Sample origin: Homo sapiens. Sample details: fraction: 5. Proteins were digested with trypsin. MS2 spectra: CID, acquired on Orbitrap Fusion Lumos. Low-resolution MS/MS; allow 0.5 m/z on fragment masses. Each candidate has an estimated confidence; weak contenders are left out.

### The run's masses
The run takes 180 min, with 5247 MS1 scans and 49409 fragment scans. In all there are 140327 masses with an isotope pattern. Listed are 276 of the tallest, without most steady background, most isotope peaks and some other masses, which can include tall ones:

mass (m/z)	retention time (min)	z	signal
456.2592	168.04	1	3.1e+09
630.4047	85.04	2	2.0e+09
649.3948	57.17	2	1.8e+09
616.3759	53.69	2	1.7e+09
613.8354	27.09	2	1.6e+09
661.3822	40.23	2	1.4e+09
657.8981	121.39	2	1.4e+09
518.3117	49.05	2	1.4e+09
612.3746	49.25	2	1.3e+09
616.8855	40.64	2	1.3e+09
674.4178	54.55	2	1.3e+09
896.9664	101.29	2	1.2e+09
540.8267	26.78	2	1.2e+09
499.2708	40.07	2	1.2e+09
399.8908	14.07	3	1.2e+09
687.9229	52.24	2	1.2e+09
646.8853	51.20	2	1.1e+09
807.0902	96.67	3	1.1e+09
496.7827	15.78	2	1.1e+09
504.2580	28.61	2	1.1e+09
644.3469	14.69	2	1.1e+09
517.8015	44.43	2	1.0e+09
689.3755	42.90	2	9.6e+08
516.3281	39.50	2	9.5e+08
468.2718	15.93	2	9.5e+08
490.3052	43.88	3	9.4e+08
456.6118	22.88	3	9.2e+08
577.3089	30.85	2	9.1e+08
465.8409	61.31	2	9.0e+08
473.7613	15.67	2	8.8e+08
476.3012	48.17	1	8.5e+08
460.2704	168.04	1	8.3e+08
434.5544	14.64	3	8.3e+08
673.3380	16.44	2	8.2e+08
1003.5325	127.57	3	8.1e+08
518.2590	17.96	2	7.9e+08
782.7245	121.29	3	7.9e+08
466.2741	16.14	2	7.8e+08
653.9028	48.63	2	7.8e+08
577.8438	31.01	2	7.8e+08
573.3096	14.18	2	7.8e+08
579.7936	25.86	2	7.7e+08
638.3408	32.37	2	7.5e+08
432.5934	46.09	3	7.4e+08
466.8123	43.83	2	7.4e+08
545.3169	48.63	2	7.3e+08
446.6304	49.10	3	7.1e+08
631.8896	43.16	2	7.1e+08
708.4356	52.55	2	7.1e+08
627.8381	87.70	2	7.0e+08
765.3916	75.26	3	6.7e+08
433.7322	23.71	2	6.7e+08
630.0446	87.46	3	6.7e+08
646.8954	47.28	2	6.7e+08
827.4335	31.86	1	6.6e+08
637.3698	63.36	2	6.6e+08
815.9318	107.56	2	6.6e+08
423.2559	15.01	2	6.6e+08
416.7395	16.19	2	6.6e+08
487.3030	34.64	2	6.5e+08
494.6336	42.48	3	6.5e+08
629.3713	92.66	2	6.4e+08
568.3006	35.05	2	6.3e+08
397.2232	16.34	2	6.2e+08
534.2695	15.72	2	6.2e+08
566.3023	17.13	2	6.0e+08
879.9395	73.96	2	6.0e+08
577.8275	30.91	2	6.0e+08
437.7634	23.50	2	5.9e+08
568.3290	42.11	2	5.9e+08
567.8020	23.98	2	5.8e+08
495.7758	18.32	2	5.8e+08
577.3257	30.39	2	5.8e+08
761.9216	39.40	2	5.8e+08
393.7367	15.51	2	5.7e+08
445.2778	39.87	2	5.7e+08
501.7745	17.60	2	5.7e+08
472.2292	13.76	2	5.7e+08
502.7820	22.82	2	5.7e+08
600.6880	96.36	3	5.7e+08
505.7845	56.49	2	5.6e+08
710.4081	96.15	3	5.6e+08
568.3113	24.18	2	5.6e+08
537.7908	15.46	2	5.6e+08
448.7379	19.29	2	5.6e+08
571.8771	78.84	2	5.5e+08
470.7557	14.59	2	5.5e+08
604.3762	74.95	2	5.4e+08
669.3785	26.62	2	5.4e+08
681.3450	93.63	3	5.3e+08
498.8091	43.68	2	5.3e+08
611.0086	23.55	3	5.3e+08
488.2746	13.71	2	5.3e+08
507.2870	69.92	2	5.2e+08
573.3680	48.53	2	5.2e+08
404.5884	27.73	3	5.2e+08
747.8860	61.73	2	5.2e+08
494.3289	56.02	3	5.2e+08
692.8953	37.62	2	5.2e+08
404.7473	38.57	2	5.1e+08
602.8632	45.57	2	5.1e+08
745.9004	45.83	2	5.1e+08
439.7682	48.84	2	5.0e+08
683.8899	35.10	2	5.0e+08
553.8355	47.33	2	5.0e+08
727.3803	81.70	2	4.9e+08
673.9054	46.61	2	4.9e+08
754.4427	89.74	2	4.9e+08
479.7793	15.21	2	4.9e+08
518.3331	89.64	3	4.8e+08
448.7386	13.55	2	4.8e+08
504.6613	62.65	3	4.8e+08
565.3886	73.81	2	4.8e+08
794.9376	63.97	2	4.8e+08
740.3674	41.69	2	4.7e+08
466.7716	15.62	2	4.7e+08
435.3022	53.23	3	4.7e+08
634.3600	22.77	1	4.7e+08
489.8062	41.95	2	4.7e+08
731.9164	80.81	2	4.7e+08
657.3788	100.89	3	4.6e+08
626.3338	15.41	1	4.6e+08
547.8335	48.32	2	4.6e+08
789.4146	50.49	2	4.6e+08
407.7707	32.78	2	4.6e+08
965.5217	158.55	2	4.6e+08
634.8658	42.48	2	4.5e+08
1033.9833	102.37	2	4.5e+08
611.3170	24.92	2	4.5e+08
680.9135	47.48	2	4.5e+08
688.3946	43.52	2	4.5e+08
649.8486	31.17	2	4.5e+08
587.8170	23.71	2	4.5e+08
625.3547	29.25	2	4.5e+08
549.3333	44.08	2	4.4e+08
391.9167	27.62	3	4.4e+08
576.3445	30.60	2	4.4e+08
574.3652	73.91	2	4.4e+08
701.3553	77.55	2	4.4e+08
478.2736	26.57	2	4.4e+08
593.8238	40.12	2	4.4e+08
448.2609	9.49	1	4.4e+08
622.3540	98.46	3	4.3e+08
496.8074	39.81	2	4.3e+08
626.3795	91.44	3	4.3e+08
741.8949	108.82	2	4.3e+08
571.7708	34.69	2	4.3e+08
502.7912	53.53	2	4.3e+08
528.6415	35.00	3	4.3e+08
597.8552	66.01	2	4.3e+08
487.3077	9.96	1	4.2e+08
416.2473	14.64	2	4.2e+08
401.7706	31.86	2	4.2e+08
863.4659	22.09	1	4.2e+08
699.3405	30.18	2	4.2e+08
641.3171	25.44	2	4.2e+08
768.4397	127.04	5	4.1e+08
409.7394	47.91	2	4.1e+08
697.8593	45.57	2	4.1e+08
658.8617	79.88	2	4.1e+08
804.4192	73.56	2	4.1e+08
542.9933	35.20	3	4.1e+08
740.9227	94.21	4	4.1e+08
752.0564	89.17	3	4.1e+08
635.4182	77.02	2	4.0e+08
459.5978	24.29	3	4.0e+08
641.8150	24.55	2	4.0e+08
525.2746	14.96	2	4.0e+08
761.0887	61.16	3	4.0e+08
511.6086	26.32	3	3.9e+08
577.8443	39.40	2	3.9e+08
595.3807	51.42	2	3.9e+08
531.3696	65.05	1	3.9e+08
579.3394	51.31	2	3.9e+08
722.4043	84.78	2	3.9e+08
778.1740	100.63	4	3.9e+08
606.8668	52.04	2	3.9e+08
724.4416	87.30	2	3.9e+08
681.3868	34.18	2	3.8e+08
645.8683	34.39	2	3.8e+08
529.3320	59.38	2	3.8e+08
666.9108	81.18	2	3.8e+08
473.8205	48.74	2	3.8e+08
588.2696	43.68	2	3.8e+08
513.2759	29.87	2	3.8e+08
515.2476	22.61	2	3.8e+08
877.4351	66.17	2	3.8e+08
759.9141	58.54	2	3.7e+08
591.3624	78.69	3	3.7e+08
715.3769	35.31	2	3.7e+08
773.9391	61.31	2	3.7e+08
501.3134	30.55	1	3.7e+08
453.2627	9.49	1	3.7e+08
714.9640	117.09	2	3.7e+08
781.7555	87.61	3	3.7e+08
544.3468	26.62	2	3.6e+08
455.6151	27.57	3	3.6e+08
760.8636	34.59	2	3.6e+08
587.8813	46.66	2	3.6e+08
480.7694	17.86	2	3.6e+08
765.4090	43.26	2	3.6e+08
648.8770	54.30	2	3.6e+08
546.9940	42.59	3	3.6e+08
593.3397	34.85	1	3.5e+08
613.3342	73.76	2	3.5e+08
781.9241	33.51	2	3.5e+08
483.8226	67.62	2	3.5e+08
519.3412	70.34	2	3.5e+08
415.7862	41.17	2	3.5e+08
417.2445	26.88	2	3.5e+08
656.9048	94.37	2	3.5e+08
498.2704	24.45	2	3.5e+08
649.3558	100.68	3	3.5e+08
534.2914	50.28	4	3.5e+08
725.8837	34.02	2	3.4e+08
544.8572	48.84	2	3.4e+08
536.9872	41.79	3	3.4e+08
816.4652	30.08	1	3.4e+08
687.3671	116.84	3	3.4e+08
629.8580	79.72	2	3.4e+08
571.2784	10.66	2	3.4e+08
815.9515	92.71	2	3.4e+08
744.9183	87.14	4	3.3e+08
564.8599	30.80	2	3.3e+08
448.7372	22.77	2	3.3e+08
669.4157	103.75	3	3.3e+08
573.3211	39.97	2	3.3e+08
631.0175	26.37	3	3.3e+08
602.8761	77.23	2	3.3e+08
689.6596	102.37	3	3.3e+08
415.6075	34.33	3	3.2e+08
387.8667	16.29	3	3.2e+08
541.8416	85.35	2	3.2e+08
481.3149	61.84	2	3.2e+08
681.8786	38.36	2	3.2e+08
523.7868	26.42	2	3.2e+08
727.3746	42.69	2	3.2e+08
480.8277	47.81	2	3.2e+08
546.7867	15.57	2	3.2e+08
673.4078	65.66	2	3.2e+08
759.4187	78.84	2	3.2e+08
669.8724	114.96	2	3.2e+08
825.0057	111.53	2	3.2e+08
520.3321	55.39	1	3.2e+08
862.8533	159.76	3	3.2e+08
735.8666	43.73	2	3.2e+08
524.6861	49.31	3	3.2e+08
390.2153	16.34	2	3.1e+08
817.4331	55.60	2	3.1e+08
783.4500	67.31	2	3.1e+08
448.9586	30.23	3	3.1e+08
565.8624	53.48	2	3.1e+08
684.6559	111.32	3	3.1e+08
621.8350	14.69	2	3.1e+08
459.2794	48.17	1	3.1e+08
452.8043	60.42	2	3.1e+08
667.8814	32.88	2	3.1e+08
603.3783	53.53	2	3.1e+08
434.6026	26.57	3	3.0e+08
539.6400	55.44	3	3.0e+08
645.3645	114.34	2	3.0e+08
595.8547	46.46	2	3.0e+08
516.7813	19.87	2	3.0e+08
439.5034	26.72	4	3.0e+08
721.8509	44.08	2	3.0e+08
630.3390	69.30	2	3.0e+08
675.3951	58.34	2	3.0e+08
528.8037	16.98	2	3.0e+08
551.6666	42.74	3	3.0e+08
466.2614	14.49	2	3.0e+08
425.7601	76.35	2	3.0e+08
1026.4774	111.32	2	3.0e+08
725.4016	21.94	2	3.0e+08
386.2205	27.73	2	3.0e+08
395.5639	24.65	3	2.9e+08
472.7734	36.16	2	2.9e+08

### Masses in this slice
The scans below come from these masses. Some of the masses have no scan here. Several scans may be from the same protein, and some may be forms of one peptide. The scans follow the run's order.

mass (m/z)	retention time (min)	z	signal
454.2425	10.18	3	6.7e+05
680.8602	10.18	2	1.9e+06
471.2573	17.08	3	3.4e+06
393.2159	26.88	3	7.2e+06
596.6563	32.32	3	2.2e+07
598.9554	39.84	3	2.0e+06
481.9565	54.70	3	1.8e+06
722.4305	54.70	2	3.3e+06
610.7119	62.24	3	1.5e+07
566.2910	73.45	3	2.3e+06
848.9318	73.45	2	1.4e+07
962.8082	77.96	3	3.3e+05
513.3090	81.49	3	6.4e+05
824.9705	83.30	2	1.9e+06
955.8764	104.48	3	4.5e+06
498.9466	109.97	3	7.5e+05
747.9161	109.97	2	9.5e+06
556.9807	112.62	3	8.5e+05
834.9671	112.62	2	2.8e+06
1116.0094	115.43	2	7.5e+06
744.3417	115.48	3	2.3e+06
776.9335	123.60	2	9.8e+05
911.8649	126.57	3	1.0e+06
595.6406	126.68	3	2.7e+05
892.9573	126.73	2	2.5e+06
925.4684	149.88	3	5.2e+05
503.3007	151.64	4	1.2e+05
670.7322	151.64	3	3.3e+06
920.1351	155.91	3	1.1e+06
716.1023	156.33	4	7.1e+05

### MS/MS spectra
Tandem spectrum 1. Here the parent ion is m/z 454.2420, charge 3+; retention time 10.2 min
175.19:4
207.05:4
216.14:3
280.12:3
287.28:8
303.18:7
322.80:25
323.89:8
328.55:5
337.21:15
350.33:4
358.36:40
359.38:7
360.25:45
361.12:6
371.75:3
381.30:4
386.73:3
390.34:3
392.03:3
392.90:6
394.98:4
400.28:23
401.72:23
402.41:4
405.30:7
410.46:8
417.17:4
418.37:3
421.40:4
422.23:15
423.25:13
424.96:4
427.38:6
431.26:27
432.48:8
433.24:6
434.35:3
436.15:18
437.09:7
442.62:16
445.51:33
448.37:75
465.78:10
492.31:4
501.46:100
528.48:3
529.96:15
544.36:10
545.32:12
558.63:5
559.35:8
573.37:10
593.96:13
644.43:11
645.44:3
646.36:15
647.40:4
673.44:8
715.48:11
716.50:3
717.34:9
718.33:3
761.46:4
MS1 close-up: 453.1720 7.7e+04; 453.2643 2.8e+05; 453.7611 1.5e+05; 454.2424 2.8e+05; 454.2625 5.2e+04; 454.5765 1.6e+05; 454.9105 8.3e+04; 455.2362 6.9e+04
Peptide: (+229.16)-SGQAAASQAGGAR
Estimated confidence: high
Other candidates: none close
Protein: Chondroitin sulfate synthase 1 (CHSY1, Q86X52)
Peak labels: y1 175.19, y3 303.18, b6++ 358.36, y4 360.25, y4 13C 361.12, b7++ 401.72, y5 431.26, parent-H2O+++ 448.37, b8++ 465.78, b9++ 501.46, b10++ 529.96, a4 545.32, y6 559.35, b4 573.37, b12++ 593.96, b5 644.43, b5 13C 645.44, y7 646.36, y7 13C 647.40, b6 715.48, b6 13C 716.50, y8 717.34, y8 13C 718.33

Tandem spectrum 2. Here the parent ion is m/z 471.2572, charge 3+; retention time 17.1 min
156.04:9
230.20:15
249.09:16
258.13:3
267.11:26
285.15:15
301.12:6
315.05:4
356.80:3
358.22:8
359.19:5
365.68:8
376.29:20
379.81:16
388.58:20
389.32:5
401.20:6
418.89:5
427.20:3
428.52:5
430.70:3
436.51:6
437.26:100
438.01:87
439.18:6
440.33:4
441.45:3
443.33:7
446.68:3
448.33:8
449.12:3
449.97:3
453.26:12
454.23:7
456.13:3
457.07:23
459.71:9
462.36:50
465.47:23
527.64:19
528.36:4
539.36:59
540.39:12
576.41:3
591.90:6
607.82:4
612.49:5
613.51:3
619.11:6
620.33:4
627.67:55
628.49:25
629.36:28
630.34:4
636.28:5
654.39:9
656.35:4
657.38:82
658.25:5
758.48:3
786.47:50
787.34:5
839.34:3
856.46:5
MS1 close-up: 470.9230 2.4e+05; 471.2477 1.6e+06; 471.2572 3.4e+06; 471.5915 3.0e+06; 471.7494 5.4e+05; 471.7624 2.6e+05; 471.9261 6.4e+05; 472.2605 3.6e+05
Peptide: (+229.16)-ERNEDYK(+229.16)
Estimated confidence: high
Other candidates: none close
Protein: Synaptojanin-2 (SYNJ2, O15056)
Peak labels: y1 376.29, b4++ 379.81, b5++ 437.26, parent-H2O+++ 465.47, y6++ 527.64, y2 539.36, y2 13C 540.39, b3 629.36, b3 13C 630.34, y3 654.39, b4 758.48

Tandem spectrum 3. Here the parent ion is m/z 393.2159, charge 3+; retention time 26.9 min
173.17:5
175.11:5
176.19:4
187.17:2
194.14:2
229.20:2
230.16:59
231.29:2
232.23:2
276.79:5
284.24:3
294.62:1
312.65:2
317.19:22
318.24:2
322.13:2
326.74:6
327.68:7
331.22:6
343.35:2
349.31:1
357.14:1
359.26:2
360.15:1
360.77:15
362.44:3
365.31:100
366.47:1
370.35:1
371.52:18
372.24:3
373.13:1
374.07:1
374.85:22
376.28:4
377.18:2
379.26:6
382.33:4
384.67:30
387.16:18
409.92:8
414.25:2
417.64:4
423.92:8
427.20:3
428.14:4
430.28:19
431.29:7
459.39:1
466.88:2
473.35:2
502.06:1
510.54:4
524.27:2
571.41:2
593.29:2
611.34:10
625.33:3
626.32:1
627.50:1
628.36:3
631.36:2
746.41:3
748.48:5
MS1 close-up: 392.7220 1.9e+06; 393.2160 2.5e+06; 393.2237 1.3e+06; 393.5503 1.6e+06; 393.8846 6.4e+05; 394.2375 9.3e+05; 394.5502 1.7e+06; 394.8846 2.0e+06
Peptide: (+229.16)-MYSHIAAR
Estimated confidence: high
Other candidates: none close
Protein: Unhealthy ribosome biogenesis protein 2 homolog (URB2, Q14146)
Peak labels: y1 175.11, y5++ 284.24, y3 317.19, y6++ 327.68, b4++ 374.85, parent-H2O+++ 387.16, y4 430.28, b2 524.27, b3 611.34, b4 748.48

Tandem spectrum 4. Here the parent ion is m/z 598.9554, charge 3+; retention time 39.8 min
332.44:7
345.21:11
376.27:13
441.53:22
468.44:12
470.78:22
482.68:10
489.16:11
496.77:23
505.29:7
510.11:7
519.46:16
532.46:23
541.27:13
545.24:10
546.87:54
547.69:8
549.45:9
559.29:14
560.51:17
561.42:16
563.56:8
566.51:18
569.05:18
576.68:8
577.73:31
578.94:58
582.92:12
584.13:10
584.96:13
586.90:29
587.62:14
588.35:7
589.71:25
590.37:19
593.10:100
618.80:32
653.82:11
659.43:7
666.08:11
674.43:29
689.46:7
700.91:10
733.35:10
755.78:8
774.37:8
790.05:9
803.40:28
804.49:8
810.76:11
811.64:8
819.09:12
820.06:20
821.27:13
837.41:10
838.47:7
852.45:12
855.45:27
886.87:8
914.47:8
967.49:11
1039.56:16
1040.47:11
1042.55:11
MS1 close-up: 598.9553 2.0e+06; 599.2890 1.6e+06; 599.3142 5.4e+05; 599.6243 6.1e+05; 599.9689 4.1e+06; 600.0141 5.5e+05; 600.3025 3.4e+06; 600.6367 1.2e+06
Peptide: (+229.16)-EMYTTHEDVEVGR
Estimated confidence: fairly high
Other candidates: none close
Protein: Chondroitin sulfate synthase 1 (CHSY1, Q86X52) (or a close relative)
Peak labels: y8++ 470.78, b6++ 496.77, y5 559.29, parent-H2O+++ 593.10, b8++ 618.80, b9-H2O++ 659.43, y6 674.43, y7 803.40, y7 13C 804.49, b5-H2O 837.41, b5 855.45

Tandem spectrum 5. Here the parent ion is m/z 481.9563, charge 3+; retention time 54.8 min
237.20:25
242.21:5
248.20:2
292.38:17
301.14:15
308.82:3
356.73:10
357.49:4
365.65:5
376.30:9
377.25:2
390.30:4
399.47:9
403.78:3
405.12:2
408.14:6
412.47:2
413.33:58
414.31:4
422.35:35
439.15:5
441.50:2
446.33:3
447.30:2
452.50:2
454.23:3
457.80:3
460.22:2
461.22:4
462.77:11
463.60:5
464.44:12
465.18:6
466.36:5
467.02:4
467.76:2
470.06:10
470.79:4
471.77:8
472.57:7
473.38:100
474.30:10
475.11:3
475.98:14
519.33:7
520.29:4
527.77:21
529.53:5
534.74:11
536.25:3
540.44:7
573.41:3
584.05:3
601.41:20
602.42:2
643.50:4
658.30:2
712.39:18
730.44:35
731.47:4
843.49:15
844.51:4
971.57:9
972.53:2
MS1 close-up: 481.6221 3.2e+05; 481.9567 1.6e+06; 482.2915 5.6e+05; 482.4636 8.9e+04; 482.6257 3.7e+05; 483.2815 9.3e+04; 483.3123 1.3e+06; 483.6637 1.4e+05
Peptide: (+229.16)-ALDNSLQPK(+229.16)
Estimated confidence: high
Other candidates: none close
Protein: tRNA-splicing endonuclease subunit Sen54 (TSEN54, Q7Z6J9)
Peak labels: y2++ 237.20, b1 301.14, b5-H2O++ 356.73, y1 376.30, y1 13C 377.25, b6-H2O++ 413.33, b6++ 422.35, y2 473.38, y2 13C 474.30, parent-H2O+++ 475.98, b8++ 534.74, y3 601.41, y3 13C 602.42, b4 643.50, b5-H2O 712.39, b5 730.44, b5 13C 731.47, b6 843.49, b6 13C 844.51, b7 971.57, b7 13C 972.53

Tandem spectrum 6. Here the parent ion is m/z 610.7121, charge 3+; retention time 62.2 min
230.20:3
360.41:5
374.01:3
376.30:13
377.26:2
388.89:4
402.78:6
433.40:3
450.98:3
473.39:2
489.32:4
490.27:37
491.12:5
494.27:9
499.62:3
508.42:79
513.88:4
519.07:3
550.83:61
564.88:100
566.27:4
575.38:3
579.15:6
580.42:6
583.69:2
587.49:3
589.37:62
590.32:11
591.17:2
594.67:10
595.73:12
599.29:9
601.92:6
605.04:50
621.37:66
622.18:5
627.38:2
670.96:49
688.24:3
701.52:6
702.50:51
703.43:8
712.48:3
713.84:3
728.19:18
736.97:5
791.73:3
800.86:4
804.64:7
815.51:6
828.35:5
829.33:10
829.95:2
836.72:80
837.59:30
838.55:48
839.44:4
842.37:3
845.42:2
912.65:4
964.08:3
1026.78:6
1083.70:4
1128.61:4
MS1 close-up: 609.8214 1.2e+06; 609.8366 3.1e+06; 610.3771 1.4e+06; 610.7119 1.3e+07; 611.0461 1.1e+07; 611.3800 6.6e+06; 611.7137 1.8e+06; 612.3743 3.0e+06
Peptide: (+229.16)-K(+229.16)C(+57.02)GPNILVNK(+229.16)
Estimated confidence: high
Other candidates: none close
Protein: Elongation factor-like GTPase 1 (EFL1, Q7Z2Z2)
Peak labels: y1 376.30, y1 13C 377.26, b3++ 402.78, y2 490.27, y2 13C 491.12, b5++ 508.42, y7++ 513.88, b6++ 564.88, b1 587.49, y3 589.37, y3 13C 590.32, parent-H2O+++ 605.04, b7++ 621.37, b8++ 670.96, y4 702.50, y4 13C 703.43, b9++ 728.19, b3 804.64, y5 815.51, y7 1026.78, y8 1083.70, b6 1128.61

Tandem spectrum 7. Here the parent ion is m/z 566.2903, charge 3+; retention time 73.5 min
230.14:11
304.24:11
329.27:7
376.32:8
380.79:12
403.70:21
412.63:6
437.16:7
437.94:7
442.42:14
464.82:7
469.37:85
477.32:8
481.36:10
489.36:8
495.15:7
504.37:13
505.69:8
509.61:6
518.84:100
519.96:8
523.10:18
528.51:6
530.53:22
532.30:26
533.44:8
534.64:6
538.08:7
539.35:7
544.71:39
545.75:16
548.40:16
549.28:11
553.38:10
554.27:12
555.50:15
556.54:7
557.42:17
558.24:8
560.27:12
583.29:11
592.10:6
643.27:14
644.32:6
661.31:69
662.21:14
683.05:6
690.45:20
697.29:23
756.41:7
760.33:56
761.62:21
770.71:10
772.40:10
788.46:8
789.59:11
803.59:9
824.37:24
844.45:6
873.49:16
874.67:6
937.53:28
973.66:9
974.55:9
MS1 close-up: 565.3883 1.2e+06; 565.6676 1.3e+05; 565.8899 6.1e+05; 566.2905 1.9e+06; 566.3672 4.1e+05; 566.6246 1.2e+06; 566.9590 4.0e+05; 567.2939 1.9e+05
Peptide: (+229.16)-ESQSYLVEDLER
Estimated confidence: fairly high
Other candidates: none close
Protein: Apoptosis-associated speck-like protein containing a CARD (PYCARD, Q9ULZ3)
Peak labels: y2 304.24, y6++ 380.79, y7++ 437.16, b6++ 469.37, y8++ or b7++ 518.84, y4 532.30, y4 13C 533.44, y9-H2O++ 553.38, parent-H2O+++ 560.27, b8++ 583.29, y5-H2O or b4-H2O 643.27, y5 or b4 661.31, b10++ 697.29, y6 760.33, b5 824.37, y7 873.49, y7 13C 874.67, b6 937.53

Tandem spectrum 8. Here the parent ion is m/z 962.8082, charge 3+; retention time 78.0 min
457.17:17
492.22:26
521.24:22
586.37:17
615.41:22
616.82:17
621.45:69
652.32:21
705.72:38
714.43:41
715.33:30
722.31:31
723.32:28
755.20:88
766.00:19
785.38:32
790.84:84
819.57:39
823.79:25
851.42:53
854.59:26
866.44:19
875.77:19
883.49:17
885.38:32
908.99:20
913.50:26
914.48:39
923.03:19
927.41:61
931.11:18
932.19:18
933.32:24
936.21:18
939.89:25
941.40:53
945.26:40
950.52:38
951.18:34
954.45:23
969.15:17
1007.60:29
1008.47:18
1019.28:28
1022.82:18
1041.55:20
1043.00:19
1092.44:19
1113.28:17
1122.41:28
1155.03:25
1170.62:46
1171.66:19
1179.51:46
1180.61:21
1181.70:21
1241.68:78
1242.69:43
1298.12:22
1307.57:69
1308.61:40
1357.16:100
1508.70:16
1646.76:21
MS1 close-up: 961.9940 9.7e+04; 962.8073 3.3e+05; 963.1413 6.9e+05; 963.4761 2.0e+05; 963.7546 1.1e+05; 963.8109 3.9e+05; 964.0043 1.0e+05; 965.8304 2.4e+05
Peptide: (+229.16)-GDAAAVAGAGAEAPAVAGAGDGVETESMVR
Estimated confidence: high
Other candidates: none close
Protein: Zinc finger protein Rlf (RLF, Q13129)
Peak labels: y4 492.22, b5 615.41, y5 621.45, b15++ 705.72, b6 714.43, y6 722.31, b16++ 755.20, y16-H2O++ 766.00, b7 785.38, b17++ 790.84, y17++ 823.79, y7 851.42, b19++ 854.59, b9 913.50, y8 950.52, b22++ 969.15, y9 1007.60, y9 13C 1008.47, y22++ 1022.82, b11 1041.55, y10 1122.41, b12 1170.62, b12 13C 1171.66, y11 1179.51, y11 13C 1180.61, b13 or b27++ 1241.68, b28-H2O++ 1298.12, y13 1307.57, y13 13C 1308.61, b16 1508.70

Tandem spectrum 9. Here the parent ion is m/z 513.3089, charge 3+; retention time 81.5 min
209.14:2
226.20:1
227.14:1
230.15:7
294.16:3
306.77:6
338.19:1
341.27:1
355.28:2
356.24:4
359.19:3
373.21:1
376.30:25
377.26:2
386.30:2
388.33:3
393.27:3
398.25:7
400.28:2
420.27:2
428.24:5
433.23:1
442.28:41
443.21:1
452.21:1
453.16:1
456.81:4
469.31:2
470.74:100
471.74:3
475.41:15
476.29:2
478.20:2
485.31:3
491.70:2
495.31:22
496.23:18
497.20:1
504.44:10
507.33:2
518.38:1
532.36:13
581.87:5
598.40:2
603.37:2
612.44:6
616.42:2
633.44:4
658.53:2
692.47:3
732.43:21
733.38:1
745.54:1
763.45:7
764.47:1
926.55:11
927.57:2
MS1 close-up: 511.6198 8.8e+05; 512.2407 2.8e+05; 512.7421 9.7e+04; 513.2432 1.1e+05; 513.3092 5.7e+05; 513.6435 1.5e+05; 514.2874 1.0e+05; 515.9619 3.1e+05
Peptide: (+229.16)-ISVSFYHVK(+229.16)
Estimated confidence: fairly high
Other candidates: none close
Protein: Eukaryotic translation initiation factor 3 subunit B (EIF3B, P55884)
Peak labels: y3++ 306.77, y1-NH3 359.19, y1 376.30, y1 13C 377.26, y4++ 388.33, y2 475.41, y2 13C 476.29, parent-H2O+++ 507.33, b7++ 532.36, b8++ 581.87, y3 612.44, b4 616.42, b5 763.45, b5 13C 764.47, b6 926.55, b6 13C 927.57

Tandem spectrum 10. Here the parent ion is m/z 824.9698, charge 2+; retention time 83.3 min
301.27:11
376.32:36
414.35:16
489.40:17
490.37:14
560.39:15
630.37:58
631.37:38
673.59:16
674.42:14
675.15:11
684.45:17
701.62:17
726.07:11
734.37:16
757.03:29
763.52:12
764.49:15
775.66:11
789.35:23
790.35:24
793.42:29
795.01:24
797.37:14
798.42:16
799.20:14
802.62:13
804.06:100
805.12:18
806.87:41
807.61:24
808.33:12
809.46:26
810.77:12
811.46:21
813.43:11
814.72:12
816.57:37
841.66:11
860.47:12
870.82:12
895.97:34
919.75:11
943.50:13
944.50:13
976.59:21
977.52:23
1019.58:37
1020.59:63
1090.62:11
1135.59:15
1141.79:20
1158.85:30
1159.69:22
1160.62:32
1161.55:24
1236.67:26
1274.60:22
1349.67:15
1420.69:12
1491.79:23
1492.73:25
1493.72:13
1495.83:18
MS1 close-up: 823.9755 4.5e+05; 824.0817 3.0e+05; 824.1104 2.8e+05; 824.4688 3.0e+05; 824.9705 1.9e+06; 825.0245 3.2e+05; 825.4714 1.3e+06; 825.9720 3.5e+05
Peptide: (+229.16)-ALTDC(+57.02)GELALK(+229.16)
Estimated confidence: high
Other candidates: none close
Protein: Zinc finger protein Rlf (RLF, Q13129)
Peak labels: b1 301.27, y1 376.32, b2 414.35, y2 489.40, y3 560.39, b4 630.37, y4 673.59, y10++ 675.15, b5 790.35, y5 802.62, b7 976.59, y7 1019.58, b9 1160.62, b9 13C 1161.55

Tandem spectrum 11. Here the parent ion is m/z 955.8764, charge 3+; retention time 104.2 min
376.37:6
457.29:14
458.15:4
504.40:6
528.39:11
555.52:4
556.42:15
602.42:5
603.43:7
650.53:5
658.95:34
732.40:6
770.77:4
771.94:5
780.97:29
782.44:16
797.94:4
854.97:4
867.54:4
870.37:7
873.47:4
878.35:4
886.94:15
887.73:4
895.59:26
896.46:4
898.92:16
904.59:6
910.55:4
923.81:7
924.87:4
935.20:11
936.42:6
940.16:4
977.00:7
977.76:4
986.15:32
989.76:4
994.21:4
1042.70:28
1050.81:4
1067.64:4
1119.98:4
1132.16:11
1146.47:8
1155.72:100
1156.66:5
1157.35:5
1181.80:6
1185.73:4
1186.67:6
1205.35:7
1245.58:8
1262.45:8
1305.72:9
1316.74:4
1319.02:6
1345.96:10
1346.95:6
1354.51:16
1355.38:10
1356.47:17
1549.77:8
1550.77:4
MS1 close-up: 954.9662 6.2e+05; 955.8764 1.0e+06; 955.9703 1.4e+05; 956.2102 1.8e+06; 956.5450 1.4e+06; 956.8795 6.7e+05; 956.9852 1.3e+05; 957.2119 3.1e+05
Peptide: (+229.16)-INVPELPTPDEDNK(+229.16)LEVQK(+229.16)
Estimated confidence: high
Other candidates: none close
Protein: Centromere/kinetochore protein zw10 homolog (ZW10, O43264)
Peak labels: y1 376.37, b2 457.29, b2 13C 458.15, y2 504.40, a3 528.39, b3 556.42, y3 603.43, y7++ 658.95, y4 732.40, y9-H2O++ 771.94, y9++ 780.97, b5 782.44, a6 867.54, y11++ 886.94, b6 895.59, b6 13C 896.46, y13-H2O++ 977.00, y13++ 986.15, y14++ 1042.70, b15++ 1067.64, b16++ 1132.16, y16++ 1155.72, b17++ 1181.80, y6-NH3 1185.73, y17++ 1205.35, b18++ 1245.58, y18++ 1262.45, b10 1305.72, y7 1316.74, b12 1549.77, b12 13C 1550.77

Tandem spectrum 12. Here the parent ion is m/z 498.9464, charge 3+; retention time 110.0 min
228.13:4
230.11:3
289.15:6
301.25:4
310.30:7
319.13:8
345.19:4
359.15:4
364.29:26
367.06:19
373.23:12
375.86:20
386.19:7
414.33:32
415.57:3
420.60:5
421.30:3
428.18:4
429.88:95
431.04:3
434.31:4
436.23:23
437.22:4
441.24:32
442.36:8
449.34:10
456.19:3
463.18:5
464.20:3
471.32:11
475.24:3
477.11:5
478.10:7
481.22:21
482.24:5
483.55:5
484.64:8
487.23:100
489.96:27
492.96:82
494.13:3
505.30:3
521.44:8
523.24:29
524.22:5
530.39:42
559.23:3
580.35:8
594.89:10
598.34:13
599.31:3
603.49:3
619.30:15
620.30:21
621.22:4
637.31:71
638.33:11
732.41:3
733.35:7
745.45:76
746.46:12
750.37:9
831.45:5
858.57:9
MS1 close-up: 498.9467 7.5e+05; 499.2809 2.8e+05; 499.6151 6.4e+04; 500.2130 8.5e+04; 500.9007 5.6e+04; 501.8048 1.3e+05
Peptide: (+229.16)-AIPSFLNSFNR
Estimated confidence: high
Other candidates: none close
Protein: Unhealthy ribosome biogenesis protein 2 homolog (URB2, Q14146)
Peak labels: y2 289.15, b1 301.25, y5++ 319.13, b5-H2O++ 364.29, b5++ 373.23, y6++ 375.86, b2 414.33, b6++ 429.88, y3 436.23, y3 13C 437.22, y7++ 449.34, b7++ 487.23, y4-H2O 505.30, b8-H2O++ 521.44, y4 523.24, y4 13C 524.22, b8++ 530.39, b4-H2O 580.35, b9-H2O++ 594.89, b4 598.34, b4 13C 599.31, y5-H2O 619.30, y5-NH3 620.30, y5-NH3 13C 621.22, y5 637.31, y5 13C 638.33, y6-H2O 732.41, b5 745.45, b5 13C 746.46, y6 750.37, b6 858.57

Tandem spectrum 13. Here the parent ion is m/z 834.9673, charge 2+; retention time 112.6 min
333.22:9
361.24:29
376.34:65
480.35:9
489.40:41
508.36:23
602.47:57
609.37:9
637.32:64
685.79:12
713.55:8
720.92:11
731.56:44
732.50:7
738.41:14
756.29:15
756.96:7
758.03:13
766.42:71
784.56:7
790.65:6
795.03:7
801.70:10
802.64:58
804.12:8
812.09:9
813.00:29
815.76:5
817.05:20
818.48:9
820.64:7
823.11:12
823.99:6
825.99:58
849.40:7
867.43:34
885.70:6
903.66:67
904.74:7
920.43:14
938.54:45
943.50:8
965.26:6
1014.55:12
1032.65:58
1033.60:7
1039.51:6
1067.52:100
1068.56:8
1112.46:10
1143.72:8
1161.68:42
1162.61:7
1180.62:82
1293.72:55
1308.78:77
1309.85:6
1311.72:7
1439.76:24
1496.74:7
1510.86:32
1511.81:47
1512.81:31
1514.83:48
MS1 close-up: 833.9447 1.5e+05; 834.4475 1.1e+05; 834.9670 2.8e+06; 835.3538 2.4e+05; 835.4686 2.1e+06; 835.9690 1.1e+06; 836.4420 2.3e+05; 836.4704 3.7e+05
Peptide: (+229.16)-MFEETAELLK(+229.16)
Estimated confidence: high
Other candidates: none close
Protein: Centrosomal protein of 44 kDa (CEP44, Q9C0F1)
Peak labels: a1 333.22, b1 361.24, y1 376.34, a2 480.35, y2 489.40, b2 508.36, y3 602.47, a3 609.37, b3 637.32, y4-H2O 713.55, y4 731.56, y4 13C 732.50, a4 738.41, b4 766.42, y5-H2O 784.56, y5 802.64, parent-H2O++ 825.99, b5-H2O 849.40, b5 867.43, y6-H2O 885.70, y6 903.66, y6 13C 904.74, b6-H2O 920.43, b6 938.54, y7 1032.65, y7 13C 1033.60, a7 1039.51, b7 1067.52, b7 13C 1068.56, y8-H2O 1143.72, y8 1161.68, b8 1180.62, b9 1293.72, y9 1308.78, y9 13C 1309.85

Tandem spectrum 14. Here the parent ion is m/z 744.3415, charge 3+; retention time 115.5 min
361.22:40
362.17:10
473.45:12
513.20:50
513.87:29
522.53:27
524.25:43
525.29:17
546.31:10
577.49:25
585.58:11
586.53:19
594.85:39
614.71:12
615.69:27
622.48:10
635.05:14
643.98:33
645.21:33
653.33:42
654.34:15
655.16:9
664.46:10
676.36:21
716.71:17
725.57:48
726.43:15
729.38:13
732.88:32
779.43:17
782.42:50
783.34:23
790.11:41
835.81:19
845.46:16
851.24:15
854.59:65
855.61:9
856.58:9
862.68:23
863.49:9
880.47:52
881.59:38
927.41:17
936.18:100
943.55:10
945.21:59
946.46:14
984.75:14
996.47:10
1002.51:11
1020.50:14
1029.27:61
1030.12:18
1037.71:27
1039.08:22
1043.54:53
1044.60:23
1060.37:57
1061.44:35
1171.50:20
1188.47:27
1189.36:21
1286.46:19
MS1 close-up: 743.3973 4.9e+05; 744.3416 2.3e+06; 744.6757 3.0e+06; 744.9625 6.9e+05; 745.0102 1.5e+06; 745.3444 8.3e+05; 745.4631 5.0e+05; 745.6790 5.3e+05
Peptide: (+229.16)-LSFSDTYQDYEEYWR
Estimated confidence: high
Other candidates: none close
Protein: Probable ATP-dependent RNA helicase DDX20 (DDX20, Q9UHI6)
Peak labels: y2 361.22, y2 13C 362.17, y6++ 473.45, b7++ 522.53, y3 524.25, y3 13C 525.29, b8-H2O++ or b3 577.49, b8++ 586.53, y8++ 594.85, b9-H2O++ 635.05, b9++ 643.98, y4 653.33, y4 13C 654.34, b4 664.46, y9++ 676.36, b10++ 725.57, b5 779.43, y5 782.42, y5 13C 783.34, b11++ 790.11, b12-H2O++ 845.46, b12++ 854.59, b6 880.47, b6 13C 881.59, b13++ 936.18, y14++ 945.21, b14++ 1029.27, b7 1043.54, b7 13C 1044.60, y7 1060.37, y7 13C 1061.44, b8 or y8-NH3 1171.50, y8 1188.47, y8 13C 1189.36

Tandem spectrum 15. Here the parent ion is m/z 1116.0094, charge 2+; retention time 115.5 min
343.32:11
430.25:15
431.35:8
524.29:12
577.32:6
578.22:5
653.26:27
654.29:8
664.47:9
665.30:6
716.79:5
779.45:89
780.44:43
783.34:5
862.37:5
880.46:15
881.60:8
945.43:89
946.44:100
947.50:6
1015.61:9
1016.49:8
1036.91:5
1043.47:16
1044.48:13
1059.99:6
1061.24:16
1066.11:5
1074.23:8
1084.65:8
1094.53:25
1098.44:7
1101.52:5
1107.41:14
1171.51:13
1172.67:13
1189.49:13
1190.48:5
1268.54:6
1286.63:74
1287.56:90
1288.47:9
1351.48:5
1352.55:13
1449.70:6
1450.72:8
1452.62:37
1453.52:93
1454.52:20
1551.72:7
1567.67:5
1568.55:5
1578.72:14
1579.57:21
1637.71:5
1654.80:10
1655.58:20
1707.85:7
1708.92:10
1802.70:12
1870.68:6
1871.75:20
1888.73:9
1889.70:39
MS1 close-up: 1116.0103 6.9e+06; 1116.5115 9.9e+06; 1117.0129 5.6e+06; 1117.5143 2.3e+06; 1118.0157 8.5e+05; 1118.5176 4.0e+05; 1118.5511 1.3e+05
The same neutral mass as scan 14, at another charge and at about the same time. Shared peaks include scan 14's b4, b5, b6, b7, y3 and y4.
Peptide: (+229.16)-LSFSDTYQDYEEYWR
Estimated confidence: high
Other candidates: none close
Protein: Probable ATP-dependent RNA helicase DDX20 (DDX20, Q9UHI6)
Peak labels: b1 343.32, b2 430.25, y3 524.29, b3 577.32, y4 653.26, y4 13C 654.29, b4 664.47, b5 779.45, b5 13C 780.44, b6-H2O 862.37, b6 880.46, b6 13C 881.60, y6 945.43, a7 1015.61, b7 1043.47, b7 13C 1044.48, b8 or y8-NH3 1171.51, b9-H2O 1268.54, b9 1286.63, y9 1351.48, b10 1449.70, y10 1452.62, y11 1567.67, y11 13C 1568.55, b11 1578.72, y12-NH3 1637.71, y12 1654.80, b12 1707.85, b12 13C 1708.92, y14-NH3 1871.75, y14 1888.73

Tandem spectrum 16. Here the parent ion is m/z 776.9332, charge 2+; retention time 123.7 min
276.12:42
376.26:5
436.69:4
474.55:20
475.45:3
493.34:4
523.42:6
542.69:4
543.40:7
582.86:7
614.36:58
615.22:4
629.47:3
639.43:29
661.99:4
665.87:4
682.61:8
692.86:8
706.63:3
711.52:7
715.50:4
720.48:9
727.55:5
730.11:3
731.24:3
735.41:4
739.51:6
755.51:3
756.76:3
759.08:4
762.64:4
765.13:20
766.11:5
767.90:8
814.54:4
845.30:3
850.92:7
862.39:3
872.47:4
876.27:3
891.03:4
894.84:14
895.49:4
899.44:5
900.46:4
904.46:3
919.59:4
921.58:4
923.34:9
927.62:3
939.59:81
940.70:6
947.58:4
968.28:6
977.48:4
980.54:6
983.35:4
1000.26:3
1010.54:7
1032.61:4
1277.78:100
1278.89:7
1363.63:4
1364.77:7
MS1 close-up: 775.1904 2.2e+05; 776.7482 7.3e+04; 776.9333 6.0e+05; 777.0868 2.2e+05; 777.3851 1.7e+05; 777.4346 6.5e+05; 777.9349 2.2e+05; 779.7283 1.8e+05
Peptide: (+229.16)-EALPVSLPQIPC(+57.02)
Estimated confidence: medium
Other candidates: none close
Protein: Probable ATP-dependent RNA helicase DDX20 (DDX20, Q9UHI6), if the peptide is right
Peak labels: y2 276.12, b3 543.40, y5 614.36, y5 13C 615.22, a5 711.52, y6 727.55, b5 739.51, parent-H2O++ 767.90, y7 814.54, y8-H2O 895.49, b7-H2O 921.58, b7 939.59, b7 13C 940.70, y9 1010.54, b10 1277.78, b10 13C 1278.89

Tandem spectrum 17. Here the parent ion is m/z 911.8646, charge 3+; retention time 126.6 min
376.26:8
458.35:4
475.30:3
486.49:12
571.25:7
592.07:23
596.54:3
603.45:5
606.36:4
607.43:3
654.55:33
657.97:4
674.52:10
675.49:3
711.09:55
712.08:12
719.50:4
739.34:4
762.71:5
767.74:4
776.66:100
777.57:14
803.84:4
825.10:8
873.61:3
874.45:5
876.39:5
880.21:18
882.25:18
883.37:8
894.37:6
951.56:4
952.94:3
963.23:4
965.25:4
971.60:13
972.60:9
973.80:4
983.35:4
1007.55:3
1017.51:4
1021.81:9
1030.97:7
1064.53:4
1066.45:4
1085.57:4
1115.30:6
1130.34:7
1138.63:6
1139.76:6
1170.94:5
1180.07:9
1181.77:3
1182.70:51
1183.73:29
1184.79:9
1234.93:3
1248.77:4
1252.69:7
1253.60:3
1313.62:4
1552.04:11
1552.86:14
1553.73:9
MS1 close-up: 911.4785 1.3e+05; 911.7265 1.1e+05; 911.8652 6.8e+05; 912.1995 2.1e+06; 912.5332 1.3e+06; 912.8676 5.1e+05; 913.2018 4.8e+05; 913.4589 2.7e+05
Peptide: (+229.16)-K(+229.16)LESYLDLMPNPSLAQVK(+229.16)
Estimated confidence: high
Other candidates: none close
Protein: HAUS augmin-like complex subunit 1 (HAUS1, Q96CS2)
Peak labels: y1 376.26, y2-NH3 458.35, y2 475.30, y7++ 486.49, y9++ 592.07, y3 603.45, b7++ 654.55, y4 674.52, y4 13C 675.49, b8++ 711.09, b9++ 776.66, b10++ 825.10, y6 874.45, b11++ 882.25, y15++ 952.94, y7 971.60, y7 13C 972.60, y16++ 1017.51, b14-H2O++ 1021.81, y8 1085.57, b16++ 1130.34, b17++ 1180.07, y9 1182.70, y9 13C 1183.73, y10 1313.62, b9 1552.04, b9 13C 1552.86

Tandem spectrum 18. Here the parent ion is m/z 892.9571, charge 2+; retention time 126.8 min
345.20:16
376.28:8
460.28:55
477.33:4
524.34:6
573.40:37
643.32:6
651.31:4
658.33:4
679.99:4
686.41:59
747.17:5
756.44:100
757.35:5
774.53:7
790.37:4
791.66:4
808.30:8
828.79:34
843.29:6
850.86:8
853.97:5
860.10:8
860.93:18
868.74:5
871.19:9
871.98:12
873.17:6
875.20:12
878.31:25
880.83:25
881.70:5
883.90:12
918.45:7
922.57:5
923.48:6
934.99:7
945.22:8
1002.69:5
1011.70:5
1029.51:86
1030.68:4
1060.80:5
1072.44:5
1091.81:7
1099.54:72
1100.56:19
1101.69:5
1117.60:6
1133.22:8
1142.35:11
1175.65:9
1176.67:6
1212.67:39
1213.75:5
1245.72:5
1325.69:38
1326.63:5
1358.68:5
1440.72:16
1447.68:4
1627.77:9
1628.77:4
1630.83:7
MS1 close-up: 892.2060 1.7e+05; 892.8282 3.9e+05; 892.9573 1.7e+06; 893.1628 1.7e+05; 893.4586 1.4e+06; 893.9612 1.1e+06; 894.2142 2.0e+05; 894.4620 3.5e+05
Peptide: (+229.16)-DDILPMDLGTFYR
Estimated confidence: high
Other candidates: none close
Protein: Autophagy-related protein 13 (ATG13, O75143)
Peak labels: b1 345.20, b2 460.28, b3 573.40, y5 643.32, a4 658.33, b4 686.41, y6 756.44, y6 13C 757.35, parent-H2O++ 883.90, b7 1029.51, b7 13C 1030.68, y9 1099.54, y9 13C 1100.56, y10 1212.67, y10 13C 1213.75, y11 1325.69, y11 13C 1326.63, y12 1440.72, b11 1447.68

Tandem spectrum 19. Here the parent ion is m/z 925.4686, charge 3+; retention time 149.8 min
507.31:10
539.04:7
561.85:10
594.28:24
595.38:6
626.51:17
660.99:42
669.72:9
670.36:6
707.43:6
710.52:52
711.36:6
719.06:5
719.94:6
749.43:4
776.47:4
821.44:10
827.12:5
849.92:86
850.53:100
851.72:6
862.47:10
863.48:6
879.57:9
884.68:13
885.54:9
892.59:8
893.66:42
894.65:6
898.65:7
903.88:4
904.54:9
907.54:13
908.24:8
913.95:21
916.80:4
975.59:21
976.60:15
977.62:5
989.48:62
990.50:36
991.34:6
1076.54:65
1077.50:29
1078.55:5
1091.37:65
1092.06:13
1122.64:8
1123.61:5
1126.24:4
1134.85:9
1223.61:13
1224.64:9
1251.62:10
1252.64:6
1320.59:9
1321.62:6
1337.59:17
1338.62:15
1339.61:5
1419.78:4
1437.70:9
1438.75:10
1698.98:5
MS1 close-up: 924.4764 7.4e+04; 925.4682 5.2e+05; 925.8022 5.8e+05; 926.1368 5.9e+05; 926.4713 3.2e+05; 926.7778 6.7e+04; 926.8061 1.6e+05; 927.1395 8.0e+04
Peptide: (+229.16)-YLQDLLM(+15.99)ESVNFSPANLSSTGSR
Estimated confidence: high
Other candidates: none close
Protein: HAUS augmin-like complex subunit 1 (HAUS1, Q96CS2)
Peak labels: y5 507.31, y11++ 539.04, b7++ 561.85, y6 594.28, y6 13C 595.38, b8++ 626.51, y13++ or b9++ 669.72, y7 707.43, y14++ 719.06, b4 749.43, b11++ 776.47, y8 821.44, y16++ 827.12, b12++ 849.92, b5 862.47, b5 13C 863.48, b13-H2O++ 884.68, y9 892.59, b13++ 893.66, b6 975.59, b6 13C 976.60, y10 989.48, y10 13C 990.50, y11 1076.54, y11 13C 1077.50, b17++ 1091.37, b7 1122.64, b7 13C 1123.61, b18++ or y21++ 1134.85, y12 1223.61, y12 13C 1224.64, b8 1251.62, b8 13C 1252.64, y13-NH3 or b9-H2O 1320.59, y13 1337.59, b10-H2O 1419.78, b10 1437.70, b10 13C 1438.75, b12 1698.98

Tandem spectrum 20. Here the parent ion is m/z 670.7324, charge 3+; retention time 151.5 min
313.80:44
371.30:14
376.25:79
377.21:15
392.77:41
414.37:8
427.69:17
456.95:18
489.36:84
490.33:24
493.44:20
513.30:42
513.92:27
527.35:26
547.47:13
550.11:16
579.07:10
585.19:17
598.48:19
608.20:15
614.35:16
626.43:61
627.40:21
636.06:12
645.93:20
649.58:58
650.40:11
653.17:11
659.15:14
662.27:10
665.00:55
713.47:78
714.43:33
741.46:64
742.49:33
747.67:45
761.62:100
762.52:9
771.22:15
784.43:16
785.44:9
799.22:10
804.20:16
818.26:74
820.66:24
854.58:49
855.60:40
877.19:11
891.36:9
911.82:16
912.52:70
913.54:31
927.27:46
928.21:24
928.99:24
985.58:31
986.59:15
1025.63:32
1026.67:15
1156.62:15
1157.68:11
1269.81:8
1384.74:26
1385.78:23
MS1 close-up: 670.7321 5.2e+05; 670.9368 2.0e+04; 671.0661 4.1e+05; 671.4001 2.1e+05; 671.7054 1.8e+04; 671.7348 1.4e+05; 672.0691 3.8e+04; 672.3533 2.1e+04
Peptide: (+229.16)-ALLADAQLMLDHLK(+229.16)
Estimated confidence: high
Other candidates: none close
Protein: Unconventional myosin-XVIIIa (MYO18A, Q92614)
Peak labels: y3++ 313.80, y4++ 371.30, y1 376.25, y1 13C 377.21, b2 414.37, b7++ 456.95, y2 489.36, y2 13C 490.33, y6++ 493.44, b8++ 513.30, b3 527.35, y7++ 550.11, b9++ 579.07, b4 598.48, y8++ 614.35, y3 626.43, y3 13C 627.40, y9++ 649.58, parent-H2O+++ 665.00, b5 713.47, b5 13C 714.43, y4 741.46, b12++ 761.62, b6 784.43, b6 13C 785.44, y12++ 799.22, b13++ 818.26, y5 854.58, b7 912.52, b7 13C 913.54, y6 985.58, y6 13C 986.59, b8 1025.63, b8 13C 1026.67, b9 1156.62, b9 13C 1157.68, b10 1269.81, b11 1384.74, b11 13C 1385.78

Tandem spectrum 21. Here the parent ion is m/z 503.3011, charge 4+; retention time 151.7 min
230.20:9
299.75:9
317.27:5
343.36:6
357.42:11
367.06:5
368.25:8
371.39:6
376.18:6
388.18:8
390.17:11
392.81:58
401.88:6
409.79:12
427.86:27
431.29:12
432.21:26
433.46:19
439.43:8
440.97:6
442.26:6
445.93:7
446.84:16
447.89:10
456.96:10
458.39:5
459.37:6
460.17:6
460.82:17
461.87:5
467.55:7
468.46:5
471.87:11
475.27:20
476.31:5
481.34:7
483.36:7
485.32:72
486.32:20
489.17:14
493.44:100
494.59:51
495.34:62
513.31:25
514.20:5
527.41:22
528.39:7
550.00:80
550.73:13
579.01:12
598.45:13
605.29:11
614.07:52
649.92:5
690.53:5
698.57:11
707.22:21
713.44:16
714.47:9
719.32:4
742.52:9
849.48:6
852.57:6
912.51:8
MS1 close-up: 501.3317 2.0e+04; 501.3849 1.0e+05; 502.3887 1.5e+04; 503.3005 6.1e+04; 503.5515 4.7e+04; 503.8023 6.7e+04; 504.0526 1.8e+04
Same neutral mass as scan 20, in a different charge state and at about the same time. Shared peaks include scan 20's b7++, b8++, b9++, y1, y4++, y6++, y7++ and y8++.
Peptide: (+229.16)-ALLADAQLMLDHLK(+229.16)
Estimated confidence: high
Other candidates: none close
Protein: Unconventional myosin-XVIIIa (MYO18A, Q92614)
Peak labels: y4++ 371.39, y1 376.18, b6++ 392.81, y8+++ 409.79, b7++ 456.96, y10+++ 471.87, y6++ 493.44, y11+++ 495.34, b8++ 513.31, b3 527.41, b3 13C 528.39, y7++ 550.00, b9++ 579.01, b4 598.45, y8++ 614.07, y10++ 707.22, b5 713.44, b5 13C 714.47, y11++ 742.52, b7 912.51

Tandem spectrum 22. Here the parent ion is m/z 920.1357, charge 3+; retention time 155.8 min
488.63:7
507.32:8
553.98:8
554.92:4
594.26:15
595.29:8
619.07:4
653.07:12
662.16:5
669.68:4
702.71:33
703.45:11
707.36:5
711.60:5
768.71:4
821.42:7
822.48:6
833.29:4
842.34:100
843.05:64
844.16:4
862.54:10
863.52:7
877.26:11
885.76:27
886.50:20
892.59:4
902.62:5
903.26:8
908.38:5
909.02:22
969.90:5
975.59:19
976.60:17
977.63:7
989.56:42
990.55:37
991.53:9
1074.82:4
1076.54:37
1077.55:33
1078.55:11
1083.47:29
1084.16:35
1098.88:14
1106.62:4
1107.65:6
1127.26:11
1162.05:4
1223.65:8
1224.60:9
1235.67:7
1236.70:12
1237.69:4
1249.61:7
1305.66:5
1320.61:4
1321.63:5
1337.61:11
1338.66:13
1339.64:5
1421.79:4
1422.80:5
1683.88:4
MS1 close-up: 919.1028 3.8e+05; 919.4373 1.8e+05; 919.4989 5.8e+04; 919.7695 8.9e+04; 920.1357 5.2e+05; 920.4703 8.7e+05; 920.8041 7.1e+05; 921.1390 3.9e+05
Relative to scan 19, this peptide measures about 16.00 Da lighter. The peaks in common include scan 19's y5, y6, y7, y8, y10, y11, y12 and y13. Shifted by that mass, divided by the ion's charge: that scan's b7 to 1106.62, b8 to 1235.67, b10 to 1421.79, b12++ to 842.34, b13++ to 885.76.
Peptide: (+229.16)-YLQDLLMESVNFSPANLSSTGSR
Estimated confidence: high
Other candidates: none close
Protein: HAUS augmin-like complex subunit 1 (HAUS1, Q96CS2)
Peak labels: y5 507.32, y6 594.26, y6 13C 595.29, y7 707.36, y8 821.42, b12++ 842.34, b5 862.54, b5 13C 863.52, b13++ 885.76, b6 975.59, y10 989.56, y11 1076.54, b17++ 1083.47, b7 1106.62, y21++ 1127.26, y12 1223.65, b8 1235.67, b9-NH3 1305.66, y13-NH3 1320.61, y13 1337.61, b10 1421.79

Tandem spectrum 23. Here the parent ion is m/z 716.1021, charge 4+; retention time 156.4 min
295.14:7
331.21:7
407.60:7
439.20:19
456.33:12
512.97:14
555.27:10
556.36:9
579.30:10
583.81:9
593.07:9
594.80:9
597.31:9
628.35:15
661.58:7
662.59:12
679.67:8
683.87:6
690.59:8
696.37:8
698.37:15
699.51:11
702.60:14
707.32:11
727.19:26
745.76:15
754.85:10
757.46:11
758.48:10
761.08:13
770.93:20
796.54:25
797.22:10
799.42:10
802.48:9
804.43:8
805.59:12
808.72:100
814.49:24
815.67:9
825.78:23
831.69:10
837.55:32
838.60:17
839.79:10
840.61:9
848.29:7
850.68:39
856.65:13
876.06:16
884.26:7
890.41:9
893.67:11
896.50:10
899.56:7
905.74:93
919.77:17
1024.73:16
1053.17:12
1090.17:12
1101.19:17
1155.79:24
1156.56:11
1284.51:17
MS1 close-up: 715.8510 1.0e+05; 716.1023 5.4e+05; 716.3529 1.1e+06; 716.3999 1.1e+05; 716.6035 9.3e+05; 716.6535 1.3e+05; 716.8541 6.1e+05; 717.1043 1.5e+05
Peptide: (+229.16)-GVEIEGPLSTETNWDIAHMISGFE
Estimated confidence: fairly high
Other candidates: none close
Protein: Proteasome subunit beta type-4 (PSMB4, P28070)
Peak labels: y2 295.14, y4 439.20, b4 628.35, b5 757.46, y13++ 761.08, b6-H2O 796.54, b6 814.49, b6 13C 815.67, y14++ 825.78, y15++ 876.06, y16++ 919.77, y18++ or b8 1024.73, y19++ 1053.17, b18++ 1090.17, b19++ 1155.79, b22++ 1284.51

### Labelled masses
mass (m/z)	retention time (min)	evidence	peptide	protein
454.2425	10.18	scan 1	(+229.16)-SGQAAASQAGGAR	CHSY1
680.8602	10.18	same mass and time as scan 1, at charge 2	(+229.16)-SGQAAASQAGGAR	CHSY1
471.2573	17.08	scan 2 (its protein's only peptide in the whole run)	(+229.16)-ERNEDYK(+229.16)	SYNJ2 (rests on one peptide)
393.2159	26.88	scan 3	(+229.16)-MYSHIAAR	URB2
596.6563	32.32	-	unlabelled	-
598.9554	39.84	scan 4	(+229.16)-EMYTTHEDVEVGR	CHSY1 (or a close relative)
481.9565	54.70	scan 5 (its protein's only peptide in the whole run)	(+229.16)-ALDNSLQPK(+229.16)	TSEN54 (rests on one peptide)
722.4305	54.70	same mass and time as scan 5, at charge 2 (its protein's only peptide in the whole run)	(+229.16)-ALDNSLQPK(+229.16)	TSEN54 (rests on one peptide)
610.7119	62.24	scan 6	(+229.16)-K(+229.16)C(+57.02)GPNILVNK(+229.16)	EFL1
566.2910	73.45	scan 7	(+229.16)-ESQSYLVEDLER	PYCARD
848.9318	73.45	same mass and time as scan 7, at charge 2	(+229.16)-ESQSYLVEDLER	PYCARD
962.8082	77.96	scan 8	(+229.16)-GDAAAVAGAGAEAPAVAGAGDGVETESMVR	RLF
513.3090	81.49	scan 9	(+229.16)-ISVSFYHVK(+229.16)	EIF3B
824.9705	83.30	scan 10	(+229.16)-ALTDC(+57.02)GELALK(+229.16)	RLF
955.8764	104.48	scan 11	(+229.16)-INVPELPTPDEDNK(+229.16)LEVQK(+229.16)	ZW10
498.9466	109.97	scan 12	(+229.16)-AIPSFLNSFNR	URB2
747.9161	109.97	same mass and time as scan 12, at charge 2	(+229.16)-AIPSFLNSFNR	URB2
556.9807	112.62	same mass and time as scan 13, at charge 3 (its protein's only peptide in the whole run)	(+229.16)-MFEETAELLK(+229.16)	CEP44 (rests on one peptide)
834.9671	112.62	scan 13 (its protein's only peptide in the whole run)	(+229.16)-MFEETAELLK(+229.16)	CEP44 (rests on one peptide)
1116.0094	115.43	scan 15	(+229.16)-LSFSDTYQDYEEYWR	DDX20
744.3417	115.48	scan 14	(+229.16)-LSFSDTYQDYEEYWR	DDX20
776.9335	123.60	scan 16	(+229.16)-EALPVSLPQIPC(+57.02) (uncertain)	DDX20, if the peptide is right
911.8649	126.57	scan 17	(+229.16)-K(+229.16)LESYLDLMPNPSLAQVK(+229.16)	HAUS1
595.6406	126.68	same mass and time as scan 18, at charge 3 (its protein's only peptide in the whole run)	(+229.16)-DDILPMDLGTFYR	ATG13 (rests on one peptide)
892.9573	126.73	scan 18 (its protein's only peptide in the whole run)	(+229.16)-DDILPMDLGTFYR	ATG13 (rests on one peptide)
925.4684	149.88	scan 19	(+229.16)-YLQDLLM(+15.99)ESVNFSPANLSSTGSR	HAUS1
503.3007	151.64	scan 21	(+229.16)-ALLADAQLMLDHLK(+229.16)	MYO18A
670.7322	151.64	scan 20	(+229.16)-ALLADAQLMLDHLK(+229.16)	MYO18A
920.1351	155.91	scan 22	(+229.16)-YLQDLLMESVNFSPANLSSTGSR	HAUS1
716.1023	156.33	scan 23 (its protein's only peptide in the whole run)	(+229.16)-GVEIEGPLSTETNWDIAHMISGFE	PSMB4 (rests on one peptide)

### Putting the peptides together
- Scans 1 and 4: 2 peptides of Chondroitin sulfate synthase 1 (CHSY1, Q86X52). These scans cover residues 50-62 and 245-257 of its 802 residues. 1 of the peptides could also come from a close relative.
- Scans 3 and 12: 2 peptides of Unhealthy ribosome biogenesis protein 2 homolog (URB2, Q14146). These scans cover residues 1388-1398 and 1431-1438 of its 1524 residues.
- Scans 8 and 10: 2 peptides of Zinc finger protein Rlf (RLF, Q13129). These scans cover residues 6-35 and 1867-1877 of its 1914 residues.
- Scans 17, 19 and 22: 2 peptides of HAUS augmin-like complex subunit 1 (HAUS1, Q96CS2). These scans cover residues 71-93 and 237-254 of its 278 residues.